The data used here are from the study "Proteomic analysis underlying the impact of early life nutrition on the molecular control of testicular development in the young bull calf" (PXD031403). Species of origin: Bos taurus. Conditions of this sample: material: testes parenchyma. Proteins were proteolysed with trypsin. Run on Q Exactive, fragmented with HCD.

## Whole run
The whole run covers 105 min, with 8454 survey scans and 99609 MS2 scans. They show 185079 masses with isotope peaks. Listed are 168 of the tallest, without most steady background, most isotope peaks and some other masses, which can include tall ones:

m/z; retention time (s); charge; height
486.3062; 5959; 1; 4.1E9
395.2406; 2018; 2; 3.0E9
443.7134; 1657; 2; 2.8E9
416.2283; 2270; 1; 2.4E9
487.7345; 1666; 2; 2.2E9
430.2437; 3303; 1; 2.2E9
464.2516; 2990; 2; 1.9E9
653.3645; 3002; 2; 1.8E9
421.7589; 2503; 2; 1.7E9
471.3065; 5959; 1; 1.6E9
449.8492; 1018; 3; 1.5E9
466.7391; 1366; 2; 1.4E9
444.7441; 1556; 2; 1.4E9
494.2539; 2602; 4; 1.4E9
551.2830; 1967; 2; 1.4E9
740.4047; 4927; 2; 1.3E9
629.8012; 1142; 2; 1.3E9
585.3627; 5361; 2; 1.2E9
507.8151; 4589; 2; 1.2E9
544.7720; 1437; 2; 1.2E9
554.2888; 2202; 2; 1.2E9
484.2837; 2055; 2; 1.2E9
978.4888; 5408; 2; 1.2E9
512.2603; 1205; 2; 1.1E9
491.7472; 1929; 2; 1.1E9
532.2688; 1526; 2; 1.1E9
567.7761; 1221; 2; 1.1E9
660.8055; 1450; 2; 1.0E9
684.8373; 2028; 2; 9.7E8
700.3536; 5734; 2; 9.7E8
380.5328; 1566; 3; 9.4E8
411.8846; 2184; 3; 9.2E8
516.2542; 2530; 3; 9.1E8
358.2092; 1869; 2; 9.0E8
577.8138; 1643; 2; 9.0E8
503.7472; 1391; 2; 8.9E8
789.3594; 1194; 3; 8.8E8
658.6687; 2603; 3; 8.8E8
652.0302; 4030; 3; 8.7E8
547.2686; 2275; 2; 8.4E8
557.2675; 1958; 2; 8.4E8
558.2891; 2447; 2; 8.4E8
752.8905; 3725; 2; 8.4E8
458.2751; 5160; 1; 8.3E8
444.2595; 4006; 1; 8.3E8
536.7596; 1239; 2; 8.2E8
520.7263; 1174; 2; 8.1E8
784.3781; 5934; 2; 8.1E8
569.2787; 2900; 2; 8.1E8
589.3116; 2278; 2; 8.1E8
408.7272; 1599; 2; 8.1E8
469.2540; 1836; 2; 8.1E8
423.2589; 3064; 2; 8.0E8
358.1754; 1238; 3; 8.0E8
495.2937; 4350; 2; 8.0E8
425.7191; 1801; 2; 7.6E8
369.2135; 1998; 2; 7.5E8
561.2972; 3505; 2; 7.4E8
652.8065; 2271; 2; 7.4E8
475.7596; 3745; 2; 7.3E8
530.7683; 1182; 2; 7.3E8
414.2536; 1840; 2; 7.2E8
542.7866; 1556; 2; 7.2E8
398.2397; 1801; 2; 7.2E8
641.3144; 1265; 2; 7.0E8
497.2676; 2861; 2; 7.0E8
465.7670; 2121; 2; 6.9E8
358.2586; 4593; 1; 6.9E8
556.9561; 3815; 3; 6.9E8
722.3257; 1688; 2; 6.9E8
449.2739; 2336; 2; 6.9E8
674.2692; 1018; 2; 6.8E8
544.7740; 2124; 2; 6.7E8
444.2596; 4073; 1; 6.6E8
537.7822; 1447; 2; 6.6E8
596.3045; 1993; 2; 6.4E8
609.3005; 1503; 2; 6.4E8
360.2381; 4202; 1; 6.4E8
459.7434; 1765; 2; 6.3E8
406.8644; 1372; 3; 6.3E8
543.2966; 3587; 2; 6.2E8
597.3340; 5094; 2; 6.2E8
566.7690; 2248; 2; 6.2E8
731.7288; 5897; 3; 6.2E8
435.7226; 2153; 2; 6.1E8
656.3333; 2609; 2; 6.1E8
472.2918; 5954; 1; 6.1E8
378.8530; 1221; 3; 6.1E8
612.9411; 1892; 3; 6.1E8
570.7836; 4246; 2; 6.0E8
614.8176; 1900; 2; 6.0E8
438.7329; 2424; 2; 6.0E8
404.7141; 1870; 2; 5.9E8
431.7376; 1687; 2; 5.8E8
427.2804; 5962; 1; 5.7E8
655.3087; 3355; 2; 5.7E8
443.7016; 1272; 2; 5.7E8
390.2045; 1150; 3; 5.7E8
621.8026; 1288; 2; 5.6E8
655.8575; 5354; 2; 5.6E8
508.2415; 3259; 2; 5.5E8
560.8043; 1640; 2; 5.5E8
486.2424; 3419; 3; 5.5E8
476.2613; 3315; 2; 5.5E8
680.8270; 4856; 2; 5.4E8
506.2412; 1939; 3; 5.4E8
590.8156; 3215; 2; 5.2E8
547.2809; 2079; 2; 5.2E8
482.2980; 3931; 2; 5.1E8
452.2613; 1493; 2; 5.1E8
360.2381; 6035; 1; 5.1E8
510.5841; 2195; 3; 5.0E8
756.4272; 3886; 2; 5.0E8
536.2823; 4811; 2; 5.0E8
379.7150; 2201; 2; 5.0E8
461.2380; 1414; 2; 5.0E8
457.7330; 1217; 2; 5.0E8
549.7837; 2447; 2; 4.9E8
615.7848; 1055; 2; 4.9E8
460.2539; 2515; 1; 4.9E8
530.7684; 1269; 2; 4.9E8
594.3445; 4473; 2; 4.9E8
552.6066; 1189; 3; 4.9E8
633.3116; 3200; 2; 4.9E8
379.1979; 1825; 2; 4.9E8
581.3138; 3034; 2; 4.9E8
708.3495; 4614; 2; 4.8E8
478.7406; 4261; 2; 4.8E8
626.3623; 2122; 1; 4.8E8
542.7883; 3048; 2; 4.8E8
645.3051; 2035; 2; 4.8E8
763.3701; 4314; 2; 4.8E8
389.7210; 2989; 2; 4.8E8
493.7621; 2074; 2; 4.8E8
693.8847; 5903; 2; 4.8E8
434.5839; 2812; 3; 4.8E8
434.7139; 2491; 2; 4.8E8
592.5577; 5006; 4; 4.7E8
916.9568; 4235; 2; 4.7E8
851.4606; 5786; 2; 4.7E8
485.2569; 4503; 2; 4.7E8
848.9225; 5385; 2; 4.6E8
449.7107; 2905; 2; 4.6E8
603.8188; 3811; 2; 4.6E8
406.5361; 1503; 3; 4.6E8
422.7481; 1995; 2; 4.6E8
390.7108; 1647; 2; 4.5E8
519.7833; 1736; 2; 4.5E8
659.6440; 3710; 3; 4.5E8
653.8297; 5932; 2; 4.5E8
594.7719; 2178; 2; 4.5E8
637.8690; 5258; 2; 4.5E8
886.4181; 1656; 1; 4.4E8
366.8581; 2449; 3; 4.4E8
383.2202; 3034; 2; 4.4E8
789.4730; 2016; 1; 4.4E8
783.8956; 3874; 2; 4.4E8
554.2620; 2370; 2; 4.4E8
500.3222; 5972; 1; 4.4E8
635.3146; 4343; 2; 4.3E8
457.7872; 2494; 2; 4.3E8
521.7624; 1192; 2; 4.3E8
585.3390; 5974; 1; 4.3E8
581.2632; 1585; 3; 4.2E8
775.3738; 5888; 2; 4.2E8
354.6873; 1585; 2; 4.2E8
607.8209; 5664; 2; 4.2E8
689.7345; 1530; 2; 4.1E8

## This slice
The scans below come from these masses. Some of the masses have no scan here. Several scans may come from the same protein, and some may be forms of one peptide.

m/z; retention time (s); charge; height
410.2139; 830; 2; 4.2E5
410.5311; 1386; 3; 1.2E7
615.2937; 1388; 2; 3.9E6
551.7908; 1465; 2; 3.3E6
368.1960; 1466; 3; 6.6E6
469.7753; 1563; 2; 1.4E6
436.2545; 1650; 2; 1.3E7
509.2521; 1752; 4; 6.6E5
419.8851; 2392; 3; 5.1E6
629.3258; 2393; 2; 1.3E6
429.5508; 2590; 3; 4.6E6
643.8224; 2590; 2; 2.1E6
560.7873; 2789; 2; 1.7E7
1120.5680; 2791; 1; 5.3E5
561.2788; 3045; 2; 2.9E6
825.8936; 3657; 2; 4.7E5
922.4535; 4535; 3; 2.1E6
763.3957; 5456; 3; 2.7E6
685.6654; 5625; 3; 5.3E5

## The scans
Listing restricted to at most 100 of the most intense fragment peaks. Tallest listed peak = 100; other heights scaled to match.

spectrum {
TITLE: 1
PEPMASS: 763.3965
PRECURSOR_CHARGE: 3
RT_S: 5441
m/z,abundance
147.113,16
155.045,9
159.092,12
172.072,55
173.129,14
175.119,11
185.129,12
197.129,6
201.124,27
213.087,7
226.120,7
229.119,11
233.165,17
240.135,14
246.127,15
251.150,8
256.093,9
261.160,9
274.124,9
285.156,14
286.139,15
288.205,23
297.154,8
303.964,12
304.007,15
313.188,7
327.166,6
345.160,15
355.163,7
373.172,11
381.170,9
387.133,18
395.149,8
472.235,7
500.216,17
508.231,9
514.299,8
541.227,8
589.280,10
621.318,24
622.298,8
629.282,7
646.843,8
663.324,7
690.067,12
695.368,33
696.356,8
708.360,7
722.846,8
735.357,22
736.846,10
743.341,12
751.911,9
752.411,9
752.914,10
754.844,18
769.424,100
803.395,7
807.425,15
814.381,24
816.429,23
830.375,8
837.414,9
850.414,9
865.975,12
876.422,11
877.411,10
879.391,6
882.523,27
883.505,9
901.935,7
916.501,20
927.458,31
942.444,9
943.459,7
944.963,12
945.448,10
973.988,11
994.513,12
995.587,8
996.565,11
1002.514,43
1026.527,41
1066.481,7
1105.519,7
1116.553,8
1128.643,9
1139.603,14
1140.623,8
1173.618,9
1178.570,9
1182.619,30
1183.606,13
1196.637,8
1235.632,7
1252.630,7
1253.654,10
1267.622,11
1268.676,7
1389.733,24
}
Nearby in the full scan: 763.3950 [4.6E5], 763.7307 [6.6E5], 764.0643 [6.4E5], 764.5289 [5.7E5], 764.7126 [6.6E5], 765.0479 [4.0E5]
Matched peaks:
y1	175.119
y2	288.205
y4	514.299
y7	769.424
y9	995.587
y11++	646.843
y12	1389.733
y12++	695.368
y13++	751.911
y14++	816.429
y15++	865.975
y16++	916.501
y18++	1002.514
b2	172.072
b3	285.156
y14-H2O++	807.425
b2-NH3	155.045
b6-NH3	541.227
b18-H2O++	927.458
internal-LGD	286.139
internal-GDTV	373.172
internal-PC(cam)H	395.149
internal-ELPC(cam)	500.216
internal-LPC(cam)H	508.231
internal-PC(cam)HLL	621.318
y13++ M+1	752.411
y13++ M+2	752.914
Best match: GNLGDTVELPC(cam)HLLPSAPEIR
Estimated probability: 0.99
Source protein: Nectin cell adhesion molecule 2 (NECTIN2, A0A3Q1MRJ9)

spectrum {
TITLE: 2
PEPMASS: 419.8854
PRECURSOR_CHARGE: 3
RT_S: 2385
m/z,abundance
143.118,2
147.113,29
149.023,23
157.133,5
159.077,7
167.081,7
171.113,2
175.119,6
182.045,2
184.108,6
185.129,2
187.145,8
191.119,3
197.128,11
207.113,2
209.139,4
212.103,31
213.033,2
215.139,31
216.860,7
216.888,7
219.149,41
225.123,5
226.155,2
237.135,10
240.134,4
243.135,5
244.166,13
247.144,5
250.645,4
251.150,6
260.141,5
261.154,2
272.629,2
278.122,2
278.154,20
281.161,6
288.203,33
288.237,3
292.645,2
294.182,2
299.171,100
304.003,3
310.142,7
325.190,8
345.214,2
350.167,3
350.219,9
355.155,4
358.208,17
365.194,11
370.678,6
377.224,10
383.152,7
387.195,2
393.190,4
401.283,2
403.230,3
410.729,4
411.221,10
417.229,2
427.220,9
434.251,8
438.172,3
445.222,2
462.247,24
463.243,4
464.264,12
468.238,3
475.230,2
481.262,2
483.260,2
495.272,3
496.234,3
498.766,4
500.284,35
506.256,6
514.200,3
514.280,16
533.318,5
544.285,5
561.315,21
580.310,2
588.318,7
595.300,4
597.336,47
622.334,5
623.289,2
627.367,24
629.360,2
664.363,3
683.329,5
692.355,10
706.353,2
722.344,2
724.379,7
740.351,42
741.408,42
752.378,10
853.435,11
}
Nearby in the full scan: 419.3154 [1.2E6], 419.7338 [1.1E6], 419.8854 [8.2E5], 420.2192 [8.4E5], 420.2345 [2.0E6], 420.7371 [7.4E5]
Matched peaks:
y1	147.113
y2	261.154
y3	358.208
y4	495.272
y6	683.329
y7	740.351
y7++	370.678
y8	853.435
y8++	427.220
y10++	506.256
b2	247.144
b5-H2O	500.284
a2	219.149
internal-AIGG	299.171
internal-GGMH	383.152
Best match: FVSAIGGMHPNK
Estimated probability: 0.99
Source protein: SCARB2 protein (SCARB2, A6QQP4)

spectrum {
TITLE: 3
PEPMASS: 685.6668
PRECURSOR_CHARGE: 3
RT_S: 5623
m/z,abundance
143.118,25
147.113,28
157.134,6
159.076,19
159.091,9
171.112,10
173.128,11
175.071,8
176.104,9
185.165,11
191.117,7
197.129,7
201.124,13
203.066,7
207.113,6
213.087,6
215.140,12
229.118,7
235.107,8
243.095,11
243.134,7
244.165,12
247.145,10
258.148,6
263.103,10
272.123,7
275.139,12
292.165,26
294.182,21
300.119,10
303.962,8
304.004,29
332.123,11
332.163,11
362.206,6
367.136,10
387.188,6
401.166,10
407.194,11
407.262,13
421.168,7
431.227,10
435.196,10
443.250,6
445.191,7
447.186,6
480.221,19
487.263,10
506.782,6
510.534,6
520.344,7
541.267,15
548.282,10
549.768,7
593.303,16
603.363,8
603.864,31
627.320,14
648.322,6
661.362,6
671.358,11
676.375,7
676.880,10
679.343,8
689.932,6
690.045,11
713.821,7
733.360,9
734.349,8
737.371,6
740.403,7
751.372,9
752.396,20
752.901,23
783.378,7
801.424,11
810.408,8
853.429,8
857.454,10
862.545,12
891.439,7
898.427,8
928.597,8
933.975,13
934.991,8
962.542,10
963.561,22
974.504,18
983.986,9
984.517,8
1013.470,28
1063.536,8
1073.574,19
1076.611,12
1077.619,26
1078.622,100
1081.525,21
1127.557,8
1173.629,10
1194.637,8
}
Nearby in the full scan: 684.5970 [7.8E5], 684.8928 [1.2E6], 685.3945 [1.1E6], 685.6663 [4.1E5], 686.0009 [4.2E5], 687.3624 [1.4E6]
Matched peaks:
y1	147.113
y3	362.206
y5	627.320
y6	740.403
y8	974.504
y9	1073.574
y13++	752.396
y15++	853.429
b2	203.066
b3-H2O	332.123
a2	175.071
y13++ M+1	752.901
Best match: DSFSDPYAVVSFLHQSQK
Estimated probability: 0.90
Source protein: Dysferlin (DYSF, A6QQP7)

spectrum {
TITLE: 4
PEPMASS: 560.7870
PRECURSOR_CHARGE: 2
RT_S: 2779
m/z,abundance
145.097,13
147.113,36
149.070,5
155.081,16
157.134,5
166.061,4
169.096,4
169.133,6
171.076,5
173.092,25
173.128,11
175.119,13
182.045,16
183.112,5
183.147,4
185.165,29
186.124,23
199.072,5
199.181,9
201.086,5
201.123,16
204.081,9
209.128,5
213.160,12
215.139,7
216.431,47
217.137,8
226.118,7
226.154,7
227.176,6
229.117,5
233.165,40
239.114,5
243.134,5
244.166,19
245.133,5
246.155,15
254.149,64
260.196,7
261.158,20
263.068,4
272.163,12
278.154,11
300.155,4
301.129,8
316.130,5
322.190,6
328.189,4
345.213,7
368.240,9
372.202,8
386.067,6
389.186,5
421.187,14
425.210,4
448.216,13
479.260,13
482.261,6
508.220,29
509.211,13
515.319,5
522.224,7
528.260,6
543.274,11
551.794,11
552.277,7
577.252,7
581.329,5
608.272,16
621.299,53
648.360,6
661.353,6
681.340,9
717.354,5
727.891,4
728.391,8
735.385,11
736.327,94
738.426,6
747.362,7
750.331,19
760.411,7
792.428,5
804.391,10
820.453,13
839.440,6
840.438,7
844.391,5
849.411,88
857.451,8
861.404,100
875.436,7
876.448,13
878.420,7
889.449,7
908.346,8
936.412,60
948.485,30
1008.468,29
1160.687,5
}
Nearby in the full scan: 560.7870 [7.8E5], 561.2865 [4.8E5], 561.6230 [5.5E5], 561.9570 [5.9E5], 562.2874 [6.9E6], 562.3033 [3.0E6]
Matched peaks:
y1	147.113
y2	261.158
y3	421.187
y4	508.220
y5	621.299
y6	736.327
y7	849.411
y7++	425.210
y8	948.485
b2	173.092
b3	272.163
b2-H2O	155.081
b3-H2O	254.149
b5-H2O	482.261
a2	145.097
a3	244.166
p-NH3++	552.277
internal-VLD	328.189
Best match: ATVLDLSC(cam)NK
Estimated probability: 0.99
Source protein: Leucine-rich repeat-containing protein 59 (LRRC59, Q5E9X4)

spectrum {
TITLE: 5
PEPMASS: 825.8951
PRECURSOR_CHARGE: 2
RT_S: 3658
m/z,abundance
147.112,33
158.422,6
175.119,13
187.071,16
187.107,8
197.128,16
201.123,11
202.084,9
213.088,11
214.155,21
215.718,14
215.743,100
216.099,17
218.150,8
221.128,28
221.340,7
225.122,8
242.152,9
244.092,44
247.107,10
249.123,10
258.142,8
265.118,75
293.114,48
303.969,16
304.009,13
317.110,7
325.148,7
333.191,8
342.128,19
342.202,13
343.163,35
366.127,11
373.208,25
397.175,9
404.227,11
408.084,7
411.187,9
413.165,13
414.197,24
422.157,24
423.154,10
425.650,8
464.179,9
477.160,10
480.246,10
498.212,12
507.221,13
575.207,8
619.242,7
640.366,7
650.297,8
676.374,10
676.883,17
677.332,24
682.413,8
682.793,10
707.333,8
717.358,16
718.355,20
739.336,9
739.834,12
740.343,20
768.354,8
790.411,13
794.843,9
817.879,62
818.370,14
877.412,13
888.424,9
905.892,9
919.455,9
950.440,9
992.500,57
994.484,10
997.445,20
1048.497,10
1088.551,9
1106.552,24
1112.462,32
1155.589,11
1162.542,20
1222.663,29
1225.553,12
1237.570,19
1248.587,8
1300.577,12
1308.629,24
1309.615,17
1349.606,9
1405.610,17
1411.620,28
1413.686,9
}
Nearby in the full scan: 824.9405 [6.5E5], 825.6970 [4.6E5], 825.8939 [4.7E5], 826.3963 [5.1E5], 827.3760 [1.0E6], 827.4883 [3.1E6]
Matched peaks: no ion series assigned
Best match: no confident match

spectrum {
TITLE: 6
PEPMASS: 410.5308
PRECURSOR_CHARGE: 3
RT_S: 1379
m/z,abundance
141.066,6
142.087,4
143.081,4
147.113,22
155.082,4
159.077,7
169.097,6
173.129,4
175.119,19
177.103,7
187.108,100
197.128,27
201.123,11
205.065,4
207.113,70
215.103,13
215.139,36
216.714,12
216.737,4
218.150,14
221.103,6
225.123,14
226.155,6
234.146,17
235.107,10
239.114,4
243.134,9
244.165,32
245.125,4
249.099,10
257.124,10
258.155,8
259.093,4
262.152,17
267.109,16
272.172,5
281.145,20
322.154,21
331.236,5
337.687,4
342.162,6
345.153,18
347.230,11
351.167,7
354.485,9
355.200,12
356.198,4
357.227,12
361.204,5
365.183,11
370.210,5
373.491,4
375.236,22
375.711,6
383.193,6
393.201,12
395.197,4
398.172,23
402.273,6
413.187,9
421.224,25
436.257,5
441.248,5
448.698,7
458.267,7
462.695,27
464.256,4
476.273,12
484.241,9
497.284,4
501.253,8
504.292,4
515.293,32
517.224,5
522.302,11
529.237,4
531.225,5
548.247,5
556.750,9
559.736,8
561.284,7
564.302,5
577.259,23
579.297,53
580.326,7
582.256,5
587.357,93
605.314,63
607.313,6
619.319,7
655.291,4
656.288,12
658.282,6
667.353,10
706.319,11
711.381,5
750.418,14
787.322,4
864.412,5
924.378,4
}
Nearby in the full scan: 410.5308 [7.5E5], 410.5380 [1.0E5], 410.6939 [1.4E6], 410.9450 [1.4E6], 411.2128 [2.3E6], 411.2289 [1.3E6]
Matched peaks:
y1	147.113
y2	244.165
y3++	187.108
y7	864.412
b5	582.256
y2-H2O	226.155
y3-H2O	355.200
y4-NH3	484.241
y9-H2O++	556.750
a2	201.123
Best match: VEHESFQEPK
Estimated probability: 0.95
Source protein: Nectin cell adhesion molecule 2 (NECTIN2, A0A3Q1MRJ9)

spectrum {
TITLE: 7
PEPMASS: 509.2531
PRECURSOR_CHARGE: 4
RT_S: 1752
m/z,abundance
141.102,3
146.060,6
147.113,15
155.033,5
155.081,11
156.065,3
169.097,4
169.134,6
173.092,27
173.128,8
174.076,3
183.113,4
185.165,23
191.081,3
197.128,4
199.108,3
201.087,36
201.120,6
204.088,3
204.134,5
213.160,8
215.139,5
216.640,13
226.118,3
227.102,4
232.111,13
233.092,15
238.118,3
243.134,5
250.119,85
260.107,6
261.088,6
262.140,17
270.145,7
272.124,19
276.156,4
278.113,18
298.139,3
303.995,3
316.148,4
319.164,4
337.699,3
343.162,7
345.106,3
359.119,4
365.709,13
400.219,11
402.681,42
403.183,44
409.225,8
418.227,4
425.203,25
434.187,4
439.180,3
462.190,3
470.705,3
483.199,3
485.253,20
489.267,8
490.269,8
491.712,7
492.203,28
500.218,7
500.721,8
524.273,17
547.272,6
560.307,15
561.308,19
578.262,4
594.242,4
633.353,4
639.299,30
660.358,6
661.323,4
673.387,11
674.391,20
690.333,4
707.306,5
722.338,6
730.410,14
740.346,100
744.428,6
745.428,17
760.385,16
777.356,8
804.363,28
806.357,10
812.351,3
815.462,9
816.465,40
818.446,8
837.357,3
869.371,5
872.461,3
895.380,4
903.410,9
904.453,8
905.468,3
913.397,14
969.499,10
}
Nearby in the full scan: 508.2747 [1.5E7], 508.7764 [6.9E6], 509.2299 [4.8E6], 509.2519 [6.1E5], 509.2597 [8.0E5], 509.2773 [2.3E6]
Matched peaks:
y1	147.113
y9	969.499
y9++	485.253
b8	812.351
b9	869.371
Best match: GERPEDGAGPVPAESSTLHK
Estimated probability: 0.50
Source protein: Uncharacterized protein (ASNSD1, E1BB20), if the peptide is right
Another precursor seems to contribute: AEAALAAAAEK (2+), giving b2 201.087, b3 272.124, y2 276.156, b4 343.162, y4 418.227, y5 489.267, y6 560.307, y7 673.387, y8 744.428, y9 815.462

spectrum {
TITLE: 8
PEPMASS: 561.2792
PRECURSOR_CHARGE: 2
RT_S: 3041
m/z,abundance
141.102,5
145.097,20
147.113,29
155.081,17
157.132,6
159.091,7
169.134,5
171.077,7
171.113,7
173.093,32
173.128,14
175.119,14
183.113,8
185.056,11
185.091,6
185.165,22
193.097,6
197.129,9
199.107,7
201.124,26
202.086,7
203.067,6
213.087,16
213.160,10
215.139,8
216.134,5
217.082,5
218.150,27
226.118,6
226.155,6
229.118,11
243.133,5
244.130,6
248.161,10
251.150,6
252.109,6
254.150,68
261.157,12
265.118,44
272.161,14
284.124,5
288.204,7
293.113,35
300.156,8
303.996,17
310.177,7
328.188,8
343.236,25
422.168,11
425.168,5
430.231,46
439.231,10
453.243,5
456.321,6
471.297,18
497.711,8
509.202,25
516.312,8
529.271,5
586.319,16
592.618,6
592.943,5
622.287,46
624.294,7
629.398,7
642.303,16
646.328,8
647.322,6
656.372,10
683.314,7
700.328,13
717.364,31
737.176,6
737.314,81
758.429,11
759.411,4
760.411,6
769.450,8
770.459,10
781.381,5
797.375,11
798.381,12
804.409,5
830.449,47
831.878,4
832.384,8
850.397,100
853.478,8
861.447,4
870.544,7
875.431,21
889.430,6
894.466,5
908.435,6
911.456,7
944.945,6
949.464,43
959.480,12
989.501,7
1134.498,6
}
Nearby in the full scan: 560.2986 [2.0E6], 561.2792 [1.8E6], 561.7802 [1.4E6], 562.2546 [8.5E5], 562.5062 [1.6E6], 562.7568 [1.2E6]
Relative to scan 4, the neutral mass is about 0.98 Da heavier. Recurring here: that scan's b2, b3 and y1. Moved by the same mass: that scan's y3 to 422.168, y4 to 509.202, y5 to 622.287, y6 to 737.314, y7 to 850.397.
Matched peaks:
y1	147.113
y3	422.168
y4	509.202
y5	622.287
y6	737.314
y7	850.397
y8	949.464
b2	173.093
b3	272.161
y2-H2O	244.130
y7-H2O	832.384
b2-H2O	155.081
b3-H2O	254.150
a2	145.097
internal-VLD	328.188
Best match: ATVLDLSC(cam)N(deam)K
Estimated probability: 0.98
Source protein: Leucine-rich repeat-containing protein 59 (LRRC59, Q5E9X4)

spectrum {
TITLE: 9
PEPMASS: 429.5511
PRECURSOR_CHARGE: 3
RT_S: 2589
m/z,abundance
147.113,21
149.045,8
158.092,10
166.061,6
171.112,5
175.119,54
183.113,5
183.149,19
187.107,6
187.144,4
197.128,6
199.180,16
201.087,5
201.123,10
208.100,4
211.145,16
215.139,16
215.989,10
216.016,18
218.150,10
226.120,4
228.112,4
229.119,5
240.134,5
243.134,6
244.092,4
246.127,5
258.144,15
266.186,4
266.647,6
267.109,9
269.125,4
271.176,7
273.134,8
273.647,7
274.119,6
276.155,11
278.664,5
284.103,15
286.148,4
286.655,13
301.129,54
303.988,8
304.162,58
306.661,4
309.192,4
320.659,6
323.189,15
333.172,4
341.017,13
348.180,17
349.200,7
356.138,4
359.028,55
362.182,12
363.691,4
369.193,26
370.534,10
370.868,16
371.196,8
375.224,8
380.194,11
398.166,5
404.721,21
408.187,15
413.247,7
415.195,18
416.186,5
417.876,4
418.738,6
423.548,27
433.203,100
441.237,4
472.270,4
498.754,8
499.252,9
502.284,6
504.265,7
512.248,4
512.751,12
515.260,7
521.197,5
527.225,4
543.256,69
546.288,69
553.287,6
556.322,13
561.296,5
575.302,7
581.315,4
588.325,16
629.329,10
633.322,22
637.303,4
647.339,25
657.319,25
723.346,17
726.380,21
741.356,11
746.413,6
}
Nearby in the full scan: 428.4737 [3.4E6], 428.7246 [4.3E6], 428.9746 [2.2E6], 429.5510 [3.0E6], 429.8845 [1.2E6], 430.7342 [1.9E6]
Matched peaks:
y1	175.119
y2	304.162
y3	433.203
y4	546.288
y4++	273.647
y5	647.339
b2	301.129
b4	543.256
b5++	320.659
b6	741.356
y1-NH3	158.092
y2-H2O	286.148
y3-H2O	415.195
y3-H2O++	208.100
y5-H2O	629.329
y6-H2O	726.380
y6-H2O++	363.691
y9-H2O++	553.287
b6-H2O	723.346
a2	273.134
a4	515.260
p-H2O+++	423.548
internal-LP-CO	183.149
internal-TL-CO	187.144
internal-TL-H2O	197.128
internal-LP	211.145
internal-TL	215.139
internal-EL	243.134
internal-HE	267.109
internal-HEL-H2O	362.182
internal-HEL	380.194
internal-ELPT	441.237
Best match: YHELPTLEER
Estimated probability: 0.99
Source protein: Nectin cell adhesion molecule 2 (NECTIN2, A0A3Q1MRJ9)

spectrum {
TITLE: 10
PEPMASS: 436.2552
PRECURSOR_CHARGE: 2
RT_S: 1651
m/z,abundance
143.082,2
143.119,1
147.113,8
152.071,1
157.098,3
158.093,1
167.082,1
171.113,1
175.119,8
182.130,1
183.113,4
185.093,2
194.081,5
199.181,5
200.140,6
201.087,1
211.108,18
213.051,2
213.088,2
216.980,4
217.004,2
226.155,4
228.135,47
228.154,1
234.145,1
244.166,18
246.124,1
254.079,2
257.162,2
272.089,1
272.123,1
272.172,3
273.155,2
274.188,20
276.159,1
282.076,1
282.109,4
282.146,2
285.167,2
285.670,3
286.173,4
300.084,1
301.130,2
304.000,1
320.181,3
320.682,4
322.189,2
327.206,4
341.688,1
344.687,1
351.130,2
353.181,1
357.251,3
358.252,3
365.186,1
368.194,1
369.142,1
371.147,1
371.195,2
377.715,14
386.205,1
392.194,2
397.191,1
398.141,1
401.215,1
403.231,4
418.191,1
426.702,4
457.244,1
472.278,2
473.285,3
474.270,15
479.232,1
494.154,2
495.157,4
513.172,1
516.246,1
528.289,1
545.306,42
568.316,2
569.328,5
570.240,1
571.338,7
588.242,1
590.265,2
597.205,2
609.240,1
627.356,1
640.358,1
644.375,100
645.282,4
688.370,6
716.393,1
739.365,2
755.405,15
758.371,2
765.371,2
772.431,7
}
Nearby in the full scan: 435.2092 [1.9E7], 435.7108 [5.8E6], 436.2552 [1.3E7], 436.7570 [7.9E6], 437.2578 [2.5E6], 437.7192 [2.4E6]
Matched peaks:
y1	175.119
y2	274.188
y3	403.231
y4	474.270
y5	545.306
y5++	273.155
y6	644.375
y7	772.431
b2	228.135
b3	327.206
y1-NH3	158.093
y2-NH3	257.162
y3-NH3	386.205
y4-NH3	457.244
y7-NH3	755.405
y7-H2O++	377.715
b2-NH3	211.108
a2	200.140
internal-AA	143.082
internal-VA-CO	143.119
internal-VA	171.113
internal-AE	201.087
internal-AAE	272.123
internal-VAAE	371.195
Best match: VQVAAEVR
Estimated probability: 0.99
Source protein: Nectin cell adhesion molecule 2 (NECTIN2, A0A3Q1MRJ9)

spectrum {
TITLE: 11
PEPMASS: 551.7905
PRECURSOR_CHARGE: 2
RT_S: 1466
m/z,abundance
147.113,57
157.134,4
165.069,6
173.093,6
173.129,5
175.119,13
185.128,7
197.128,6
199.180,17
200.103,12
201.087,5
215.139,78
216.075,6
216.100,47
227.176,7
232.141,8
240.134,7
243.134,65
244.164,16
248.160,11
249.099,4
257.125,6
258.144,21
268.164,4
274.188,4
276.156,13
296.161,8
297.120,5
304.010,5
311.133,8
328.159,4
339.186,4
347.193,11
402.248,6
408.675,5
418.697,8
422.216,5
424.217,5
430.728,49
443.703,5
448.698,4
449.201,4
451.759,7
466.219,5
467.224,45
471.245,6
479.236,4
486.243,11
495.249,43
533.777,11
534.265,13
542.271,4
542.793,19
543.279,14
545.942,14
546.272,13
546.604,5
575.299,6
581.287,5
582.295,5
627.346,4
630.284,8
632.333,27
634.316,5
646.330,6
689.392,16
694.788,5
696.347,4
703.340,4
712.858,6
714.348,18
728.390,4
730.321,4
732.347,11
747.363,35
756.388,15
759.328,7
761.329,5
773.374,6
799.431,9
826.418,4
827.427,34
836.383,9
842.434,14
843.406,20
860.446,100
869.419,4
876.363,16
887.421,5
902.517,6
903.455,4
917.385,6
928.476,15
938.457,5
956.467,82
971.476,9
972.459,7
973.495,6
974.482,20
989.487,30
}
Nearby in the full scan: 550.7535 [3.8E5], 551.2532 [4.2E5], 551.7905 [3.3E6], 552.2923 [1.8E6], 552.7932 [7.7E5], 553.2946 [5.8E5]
Matched peaks:
y1	147.113
y2	276.156
y3	347.193
y5	632.333
y6	747.363
y7	860.446
y7++	430.728
y8	989.487
y8++	495.249
b2	243.134
b4	471.245
b5	627.346
b6	756.388
b7	827.427
b8	956.467
y2-H2O	258.144
y7-H2O	842.434
y7-NH3++	422.216
y8-H2O	971.476
y8-NH3	972.459
y8-H2O++	486.243
b8-H2O	938.457
a2	215.139
a6	728.390
a7	799.431
a8	928.476
p-NH3++	543.279
internal-EA-CO	173.093
internal-EA	201.087
Best match: LEIDREAEK
Estimated probability: 0.99
Source protein: Leucine-rich repeat-containing protein 59 (LRRC59, Q5E9X4)

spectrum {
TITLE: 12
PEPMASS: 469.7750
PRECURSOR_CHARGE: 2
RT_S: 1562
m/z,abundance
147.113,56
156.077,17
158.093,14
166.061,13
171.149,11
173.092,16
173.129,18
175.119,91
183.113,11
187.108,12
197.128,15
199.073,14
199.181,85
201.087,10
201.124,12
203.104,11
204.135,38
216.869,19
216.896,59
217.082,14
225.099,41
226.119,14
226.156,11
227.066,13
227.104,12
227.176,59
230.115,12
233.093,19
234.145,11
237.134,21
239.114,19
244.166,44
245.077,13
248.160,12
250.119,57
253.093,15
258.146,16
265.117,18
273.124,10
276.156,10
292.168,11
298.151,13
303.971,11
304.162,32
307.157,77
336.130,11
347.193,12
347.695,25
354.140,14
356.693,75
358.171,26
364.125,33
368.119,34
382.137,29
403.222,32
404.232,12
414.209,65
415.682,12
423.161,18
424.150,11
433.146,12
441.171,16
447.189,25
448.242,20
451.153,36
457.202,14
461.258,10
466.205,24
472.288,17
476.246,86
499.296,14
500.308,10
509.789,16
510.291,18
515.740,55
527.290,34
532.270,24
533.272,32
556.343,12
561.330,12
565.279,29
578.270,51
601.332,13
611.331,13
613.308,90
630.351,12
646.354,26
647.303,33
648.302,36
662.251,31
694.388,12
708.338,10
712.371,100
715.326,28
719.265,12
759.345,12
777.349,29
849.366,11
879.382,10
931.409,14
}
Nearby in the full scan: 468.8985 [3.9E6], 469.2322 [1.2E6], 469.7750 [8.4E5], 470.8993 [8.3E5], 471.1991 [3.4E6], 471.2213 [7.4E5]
Matched peaks:
y1	175.119
y4	476.246
y5	613.308
y5++	307.157
y6	712.371
y6++	356.693
b2	227.176
y1-NH3	158.093
y4-NH3++	230.115
y5-H2O++	298.151
a2	199.181
p-NH3++	461.258
Best match: LIVHSVDR
Estimated probability: 0.90
Source protein: Nectin cell adhesion molecule 2 (NECTIN2, A0A3Q1MRJ9)

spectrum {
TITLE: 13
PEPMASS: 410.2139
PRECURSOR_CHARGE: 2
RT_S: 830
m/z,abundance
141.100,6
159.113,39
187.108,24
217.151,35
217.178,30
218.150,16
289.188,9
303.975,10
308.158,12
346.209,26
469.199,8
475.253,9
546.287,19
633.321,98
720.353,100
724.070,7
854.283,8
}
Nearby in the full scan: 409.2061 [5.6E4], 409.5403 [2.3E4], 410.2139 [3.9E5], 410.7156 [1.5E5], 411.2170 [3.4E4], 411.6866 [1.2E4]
Matched peaks:
y2	218.150
y3	289.188
y4	346.209
y5	475.253
y6	546.287
y7	633.321
y8	720.353
b2	187.108
y7-H2O++	308.158
a2	159.113
Best match: VSSAEGAAK
Estimated probability: 0.99
Source protein: Non-histone chromosomal protein HMG-14 (HMGN1, P02316)

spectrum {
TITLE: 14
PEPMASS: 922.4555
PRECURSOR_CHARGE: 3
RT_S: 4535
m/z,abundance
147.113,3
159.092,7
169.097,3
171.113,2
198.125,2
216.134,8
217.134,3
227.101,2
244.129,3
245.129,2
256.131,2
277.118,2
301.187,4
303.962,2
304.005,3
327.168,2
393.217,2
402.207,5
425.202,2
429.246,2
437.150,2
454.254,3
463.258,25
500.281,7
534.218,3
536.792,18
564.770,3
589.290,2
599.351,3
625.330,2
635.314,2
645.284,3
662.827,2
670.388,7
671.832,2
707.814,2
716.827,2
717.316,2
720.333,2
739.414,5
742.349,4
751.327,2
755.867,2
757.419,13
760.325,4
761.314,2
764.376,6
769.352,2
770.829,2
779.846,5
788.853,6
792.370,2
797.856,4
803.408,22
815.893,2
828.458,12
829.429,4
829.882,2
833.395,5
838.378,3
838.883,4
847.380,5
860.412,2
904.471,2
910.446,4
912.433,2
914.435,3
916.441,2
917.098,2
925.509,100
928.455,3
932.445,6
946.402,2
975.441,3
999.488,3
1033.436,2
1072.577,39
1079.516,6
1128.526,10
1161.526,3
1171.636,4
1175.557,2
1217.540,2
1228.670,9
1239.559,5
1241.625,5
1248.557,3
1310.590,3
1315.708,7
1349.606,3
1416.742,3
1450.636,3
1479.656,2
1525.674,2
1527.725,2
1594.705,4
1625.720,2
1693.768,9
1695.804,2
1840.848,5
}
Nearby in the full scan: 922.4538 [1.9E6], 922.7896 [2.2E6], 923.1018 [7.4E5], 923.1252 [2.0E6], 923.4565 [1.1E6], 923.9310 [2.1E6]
Matched peaks:
y1	147.113
y3	301.187
y4	429.246
y5	500.281
y6	599.351
y7	670.388
y8	757.419
y9	828.458
y10	925.509
y10++	463.258
y11	1072.577
y11++	536.792
y12	1171.636
y13	1228.670
y14	1315.708
y15	1416.742
b2	216.134
b8	860.412
b9	975.441
b10	1161.526
b11	1248.557
b12	1349.606
b13	1450.636
b14++	769.352
b15	1594.705
b15++	797.856
b16	1693.768
b16++	847.380
b17	1840.848
y8-H2O	739.414
y10-H2O++	454.254
b2-H2O	198.125
b4-NH3	425.202
b13-H2O++	716.827
b13-NH3++	717.316
b15-H2O++	788.853
b16-H2O++	838.378
b16-NH3++	838.883
p-H2O+++	916.441
internal-PA	169.097
internal-AV	171.113
internal-FP-CO	217.134
internal-PE	227.101
internal-SGV	244.129
internal-FP	245.129
internal-PTG	256.131
internal-PASA	327.168
internal-PTGYD	534.218
internal-PEPTGY	645.284
Imm-W	159.092
Best match: SKPEPTGYDWSTTSGVFPASAVAQGPK
Estimated probability: 0.99
Source protein: Nectin cell adhesion molecule 2 (NECTIN2, A0A3Q1MRJ9)
Another precursor seems to contribute: AYHEQLSVAEITNAC(cam)FEPANQM(ox)VK (3+), giving y3 393.217, y5 635.314, b6 742.349, y7 803.408, b8 928.455, y8 932.445, b9 999.488, y9 1079.516, b10 1128.526, y11 1310.590, y13 1525.674

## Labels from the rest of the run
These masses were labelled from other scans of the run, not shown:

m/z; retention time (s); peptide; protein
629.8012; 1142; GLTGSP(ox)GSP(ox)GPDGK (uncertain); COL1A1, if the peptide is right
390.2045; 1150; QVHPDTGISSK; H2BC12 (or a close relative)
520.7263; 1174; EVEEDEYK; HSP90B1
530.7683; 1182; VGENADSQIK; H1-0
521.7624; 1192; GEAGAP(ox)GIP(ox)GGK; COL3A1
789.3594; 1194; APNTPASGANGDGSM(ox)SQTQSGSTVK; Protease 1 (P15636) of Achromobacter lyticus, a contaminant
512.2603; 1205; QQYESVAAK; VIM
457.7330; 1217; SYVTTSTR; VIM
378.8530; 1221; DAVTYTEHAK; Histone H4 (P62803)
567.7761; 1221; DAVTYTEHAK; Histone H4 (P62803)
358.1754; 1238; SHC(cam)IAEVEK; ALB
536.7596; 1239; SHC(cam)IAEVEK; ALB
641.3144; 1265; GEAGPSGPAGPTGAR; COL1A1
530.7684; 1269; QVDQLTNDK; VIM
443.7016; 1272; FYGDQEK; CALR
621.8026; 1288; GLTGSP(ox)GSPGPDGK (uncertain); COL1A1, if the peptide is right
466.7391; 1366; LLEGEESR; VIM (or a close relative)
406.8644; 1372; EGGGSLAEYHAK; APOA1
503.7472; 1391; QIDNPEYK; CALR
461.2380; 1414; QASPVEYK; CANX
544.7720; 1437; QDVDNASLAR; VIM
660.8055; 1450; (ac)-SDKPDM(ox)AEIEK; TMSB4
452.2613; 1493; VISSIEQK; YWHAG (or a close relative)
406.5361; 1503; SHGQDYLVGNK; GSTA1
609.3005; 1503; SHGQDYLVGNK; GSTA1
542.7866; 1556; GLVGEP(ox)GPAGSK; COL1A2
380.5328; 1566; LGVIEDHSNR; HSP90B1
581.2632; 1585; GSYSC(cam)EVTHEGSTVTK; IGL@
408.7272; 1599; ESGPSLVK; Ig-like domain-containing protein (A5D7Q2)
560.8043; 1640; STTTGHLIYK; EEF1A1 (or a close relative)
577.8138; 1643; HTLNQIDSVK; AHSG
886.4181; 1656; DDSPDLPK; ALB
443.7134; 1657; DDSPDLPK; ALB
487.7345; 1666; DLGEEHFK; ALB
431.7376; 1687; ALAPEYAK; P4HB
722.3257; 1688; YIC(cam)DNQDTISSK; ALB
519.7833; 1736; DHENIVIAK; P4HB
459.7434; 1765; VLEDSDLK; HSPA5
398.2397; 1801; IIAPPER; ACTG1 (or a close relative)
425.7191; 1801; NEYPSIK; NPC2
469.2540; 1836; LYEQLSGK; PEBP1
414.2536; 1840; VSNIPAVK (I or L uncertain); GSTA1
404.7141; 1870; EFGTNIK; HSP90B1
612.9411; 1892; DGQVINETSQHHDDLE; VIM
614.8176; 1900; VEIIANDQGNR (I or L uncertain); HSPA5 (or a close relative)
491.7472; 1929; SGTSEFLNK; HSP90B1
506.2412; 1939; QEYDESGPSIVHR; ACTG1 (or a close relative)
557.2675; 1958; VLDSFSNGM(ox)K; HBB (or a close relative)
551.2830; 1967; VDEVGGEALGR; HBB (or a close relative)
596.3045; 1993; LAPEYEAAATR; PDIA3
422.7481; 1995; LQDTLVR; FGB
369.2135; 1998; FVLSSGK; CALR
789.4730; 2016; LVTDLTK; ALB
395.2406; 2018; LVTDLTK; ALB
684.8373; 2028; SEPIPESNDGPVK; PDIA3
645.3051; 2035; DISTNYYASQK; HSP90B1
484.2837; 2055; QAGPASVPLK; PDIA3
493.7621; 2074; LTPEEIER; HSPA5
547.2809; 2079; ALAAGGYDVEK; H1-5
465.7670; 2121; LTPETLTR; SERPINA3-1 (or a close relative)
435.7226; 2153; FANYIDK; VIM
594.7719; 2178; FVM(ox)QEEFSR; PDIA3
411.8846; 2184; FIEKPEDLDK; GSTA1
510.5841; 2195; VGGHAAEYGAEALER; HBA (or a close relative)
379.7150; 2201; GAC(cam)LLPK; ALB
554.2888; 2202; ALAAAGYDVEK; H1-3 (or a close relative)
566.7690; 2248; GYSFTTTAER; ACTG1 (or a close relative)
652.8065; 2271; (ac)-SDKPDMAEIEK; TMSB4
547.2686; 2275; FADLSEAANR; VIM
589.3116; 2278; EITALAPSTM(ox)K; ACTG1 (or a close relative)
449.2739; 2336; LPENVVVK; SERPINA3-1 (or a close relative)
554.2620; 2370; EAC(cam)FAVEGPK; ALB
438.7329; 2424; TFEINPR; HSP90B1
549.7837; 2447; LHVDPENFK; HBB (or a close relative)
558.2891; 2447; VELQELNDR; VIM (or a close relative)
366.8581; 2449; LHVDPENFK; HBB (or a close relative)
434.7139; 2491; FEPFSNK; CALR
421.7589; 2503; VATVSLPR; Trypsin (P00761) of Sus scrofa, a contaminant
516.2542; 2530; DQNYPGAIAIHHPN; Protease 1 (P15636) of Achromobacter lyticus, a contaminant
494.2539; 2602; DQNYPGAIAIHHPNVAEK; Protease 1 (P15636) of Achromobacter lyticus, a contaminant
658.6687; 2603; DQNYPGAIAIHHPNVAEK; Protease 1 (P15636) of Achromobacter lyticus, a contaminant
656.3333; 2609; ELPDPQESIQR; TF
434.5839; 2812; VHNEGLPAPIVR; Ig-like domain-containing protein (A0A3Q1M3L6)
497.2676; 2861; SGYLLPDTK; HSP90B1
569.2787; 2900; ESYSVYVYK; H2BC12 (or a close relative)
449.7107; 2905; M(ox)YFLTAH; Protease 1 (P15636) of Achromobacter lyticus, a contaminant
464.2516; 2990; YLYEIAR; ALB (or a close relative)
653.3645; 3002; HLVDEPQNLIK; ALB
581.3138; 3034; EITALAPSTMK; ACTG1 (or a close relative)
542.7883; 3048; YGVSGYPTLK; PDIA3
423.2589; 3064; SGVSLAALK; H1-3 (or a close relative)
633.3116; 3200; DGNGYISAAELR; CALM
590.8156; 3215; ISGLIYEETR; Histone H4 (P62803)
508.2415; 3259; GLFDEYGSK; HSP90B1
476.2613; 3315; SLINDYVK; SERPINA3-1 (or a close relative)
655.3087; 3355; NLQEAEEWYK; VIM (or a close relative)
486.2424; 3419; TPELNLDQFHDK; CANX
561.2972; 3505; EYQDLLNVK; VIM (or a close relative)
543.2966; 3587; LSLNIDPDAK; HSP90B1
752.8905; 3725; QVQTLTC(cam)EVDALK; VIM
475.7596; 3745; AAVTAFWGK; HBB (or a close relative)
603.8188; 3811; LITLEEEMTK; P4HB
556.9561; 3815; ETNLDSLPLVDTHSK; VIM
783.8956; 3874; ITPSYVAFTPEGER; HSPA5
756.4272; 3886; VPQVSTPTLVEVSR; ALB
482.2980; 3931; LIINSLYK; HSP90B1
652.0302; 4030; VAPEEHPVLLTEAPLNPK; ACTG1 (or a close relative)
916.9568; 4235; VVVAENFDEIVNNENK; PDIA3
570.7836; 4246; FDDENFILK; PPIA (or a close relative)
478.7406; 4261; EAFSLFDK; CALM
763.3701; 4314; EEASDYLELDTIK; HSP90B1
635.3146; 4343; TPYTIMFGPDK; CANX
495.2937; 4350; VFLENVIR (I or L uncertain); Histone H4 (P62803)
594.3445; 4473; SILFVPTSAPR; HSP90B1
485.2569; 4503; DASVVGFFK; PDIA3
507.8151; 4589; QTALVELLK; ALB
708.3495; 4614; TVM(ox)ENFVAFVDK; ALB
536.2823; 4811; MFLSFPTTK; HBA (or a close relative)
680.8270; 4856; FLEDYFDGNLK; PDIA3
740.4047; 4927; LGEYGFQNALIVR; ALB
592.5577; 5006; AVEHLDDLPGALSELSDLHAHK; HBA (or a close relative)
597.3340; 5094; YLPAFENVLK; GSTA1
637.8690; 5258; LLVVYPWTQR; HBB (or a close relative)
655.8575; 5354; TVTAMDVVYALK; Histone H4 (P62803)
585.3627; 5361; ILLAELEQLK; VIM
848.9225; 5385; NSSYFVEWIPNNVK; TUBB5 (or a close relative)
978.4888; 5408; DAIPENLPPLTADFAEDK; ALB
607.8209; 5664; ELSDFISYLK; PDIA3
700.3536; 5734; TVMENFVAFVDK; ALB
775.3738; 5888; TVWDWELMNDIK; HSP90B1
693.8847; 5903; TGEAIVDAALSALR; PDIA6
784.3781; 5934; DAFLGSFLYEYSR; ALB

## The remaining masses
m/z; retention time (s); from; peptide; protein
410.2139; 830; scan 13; VSSAEGAAK; HMGN1
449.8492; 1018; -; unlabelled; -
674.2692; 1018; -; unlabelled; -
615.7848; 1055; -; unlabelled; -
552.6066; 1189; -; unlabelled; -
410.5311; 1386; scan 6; VEHESFQEPK; NECTIN2
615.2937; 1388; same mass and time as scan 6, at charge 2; VEHESFQEPK; NECTIN2
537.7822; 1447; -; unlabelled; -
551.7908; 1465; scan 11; LEIDREAEK; LRRC59
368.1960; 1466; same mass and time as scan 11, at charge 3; LEIDREAEK; LRRC59
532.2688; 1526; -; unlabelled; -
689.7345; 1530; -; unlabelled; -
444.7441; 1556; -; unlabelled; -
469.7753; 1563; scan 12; LIVHSVDR; NECTIN2
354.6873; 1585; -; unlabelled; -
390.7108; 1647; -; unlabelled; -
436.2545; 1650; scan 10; VQVAAEVR; NECTIN2
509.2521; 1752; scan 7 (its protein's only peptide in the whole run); GERPEDGAGPVPAESSTLHK (uncertain); ASNSD1, if the peptide is right (rests on one peptide)
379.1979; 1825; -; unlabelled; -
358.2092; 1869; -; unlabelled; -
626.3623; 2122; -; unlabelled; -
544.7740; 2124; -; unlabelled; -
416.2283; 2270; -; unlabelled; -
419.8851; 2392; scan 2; FVSAIGGMHPNK; SCARB2
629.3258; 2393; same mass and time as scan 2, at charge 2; FVSAIGGMHPNK; SCARB2
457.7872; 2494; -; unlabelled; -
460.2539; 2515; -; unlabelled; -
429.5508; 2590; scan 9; YHELPTLEER; NECTIN2
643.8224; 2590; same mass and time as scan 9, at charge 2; YHELPTLEER; NECTIN2
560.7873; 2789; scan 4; ATVLDLSC(cam)NK; LRRC59
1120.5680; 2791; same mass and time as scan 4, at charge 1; ATVLDLSC(cam)NK; LRRC59
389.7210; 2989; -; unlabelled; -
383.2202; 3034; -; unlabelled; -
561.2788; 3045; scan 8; ATVLDLSC(cam)N(deam)K; LRRC59
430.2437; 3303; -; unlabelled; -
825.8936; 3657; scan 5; unlabelled; -
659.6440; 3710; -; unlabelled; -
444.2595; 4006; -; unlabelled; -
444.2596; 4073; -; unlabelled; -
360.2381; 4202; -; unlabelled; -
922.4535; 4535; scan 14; SKPEPTGYDWSTTSGVFPASAVAQGPK; NECTIN2
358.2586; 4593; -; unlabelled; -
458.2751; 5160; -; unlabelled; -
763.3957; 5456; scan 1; GNLGDTVELPC(cam)HLLPSAPEIR; NECTIN2
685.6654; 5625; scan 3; DSFSDPYAVVSFLHQSQK; DYSF
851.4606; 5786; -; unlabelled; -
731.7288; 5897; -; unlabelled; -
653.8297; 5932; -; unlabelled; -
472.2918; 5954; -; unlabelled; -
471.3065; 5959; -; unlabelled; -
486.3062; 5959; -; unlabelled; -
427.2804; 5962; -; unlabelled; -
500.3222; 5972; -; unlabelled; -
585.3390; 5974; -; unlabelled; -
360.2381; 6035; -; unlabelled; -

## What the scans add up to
- Scans 1, 6, 9, 10, 12 and 14: 6 peptides of Nectin cell adhesion molecule 2 (NECTIN2, A0A3Q1MRJ9). These scans cover residues 37-65, 243-252, 290-324 and 457-466 of its 539 residues.
- Scans 4, 8 and 11: 2 peptides of Leucine-rich repeat-containing protein 59 (LRRC59, Q5E9X4). These scans cover residues 41-50 and 163-171 of its 306 residues.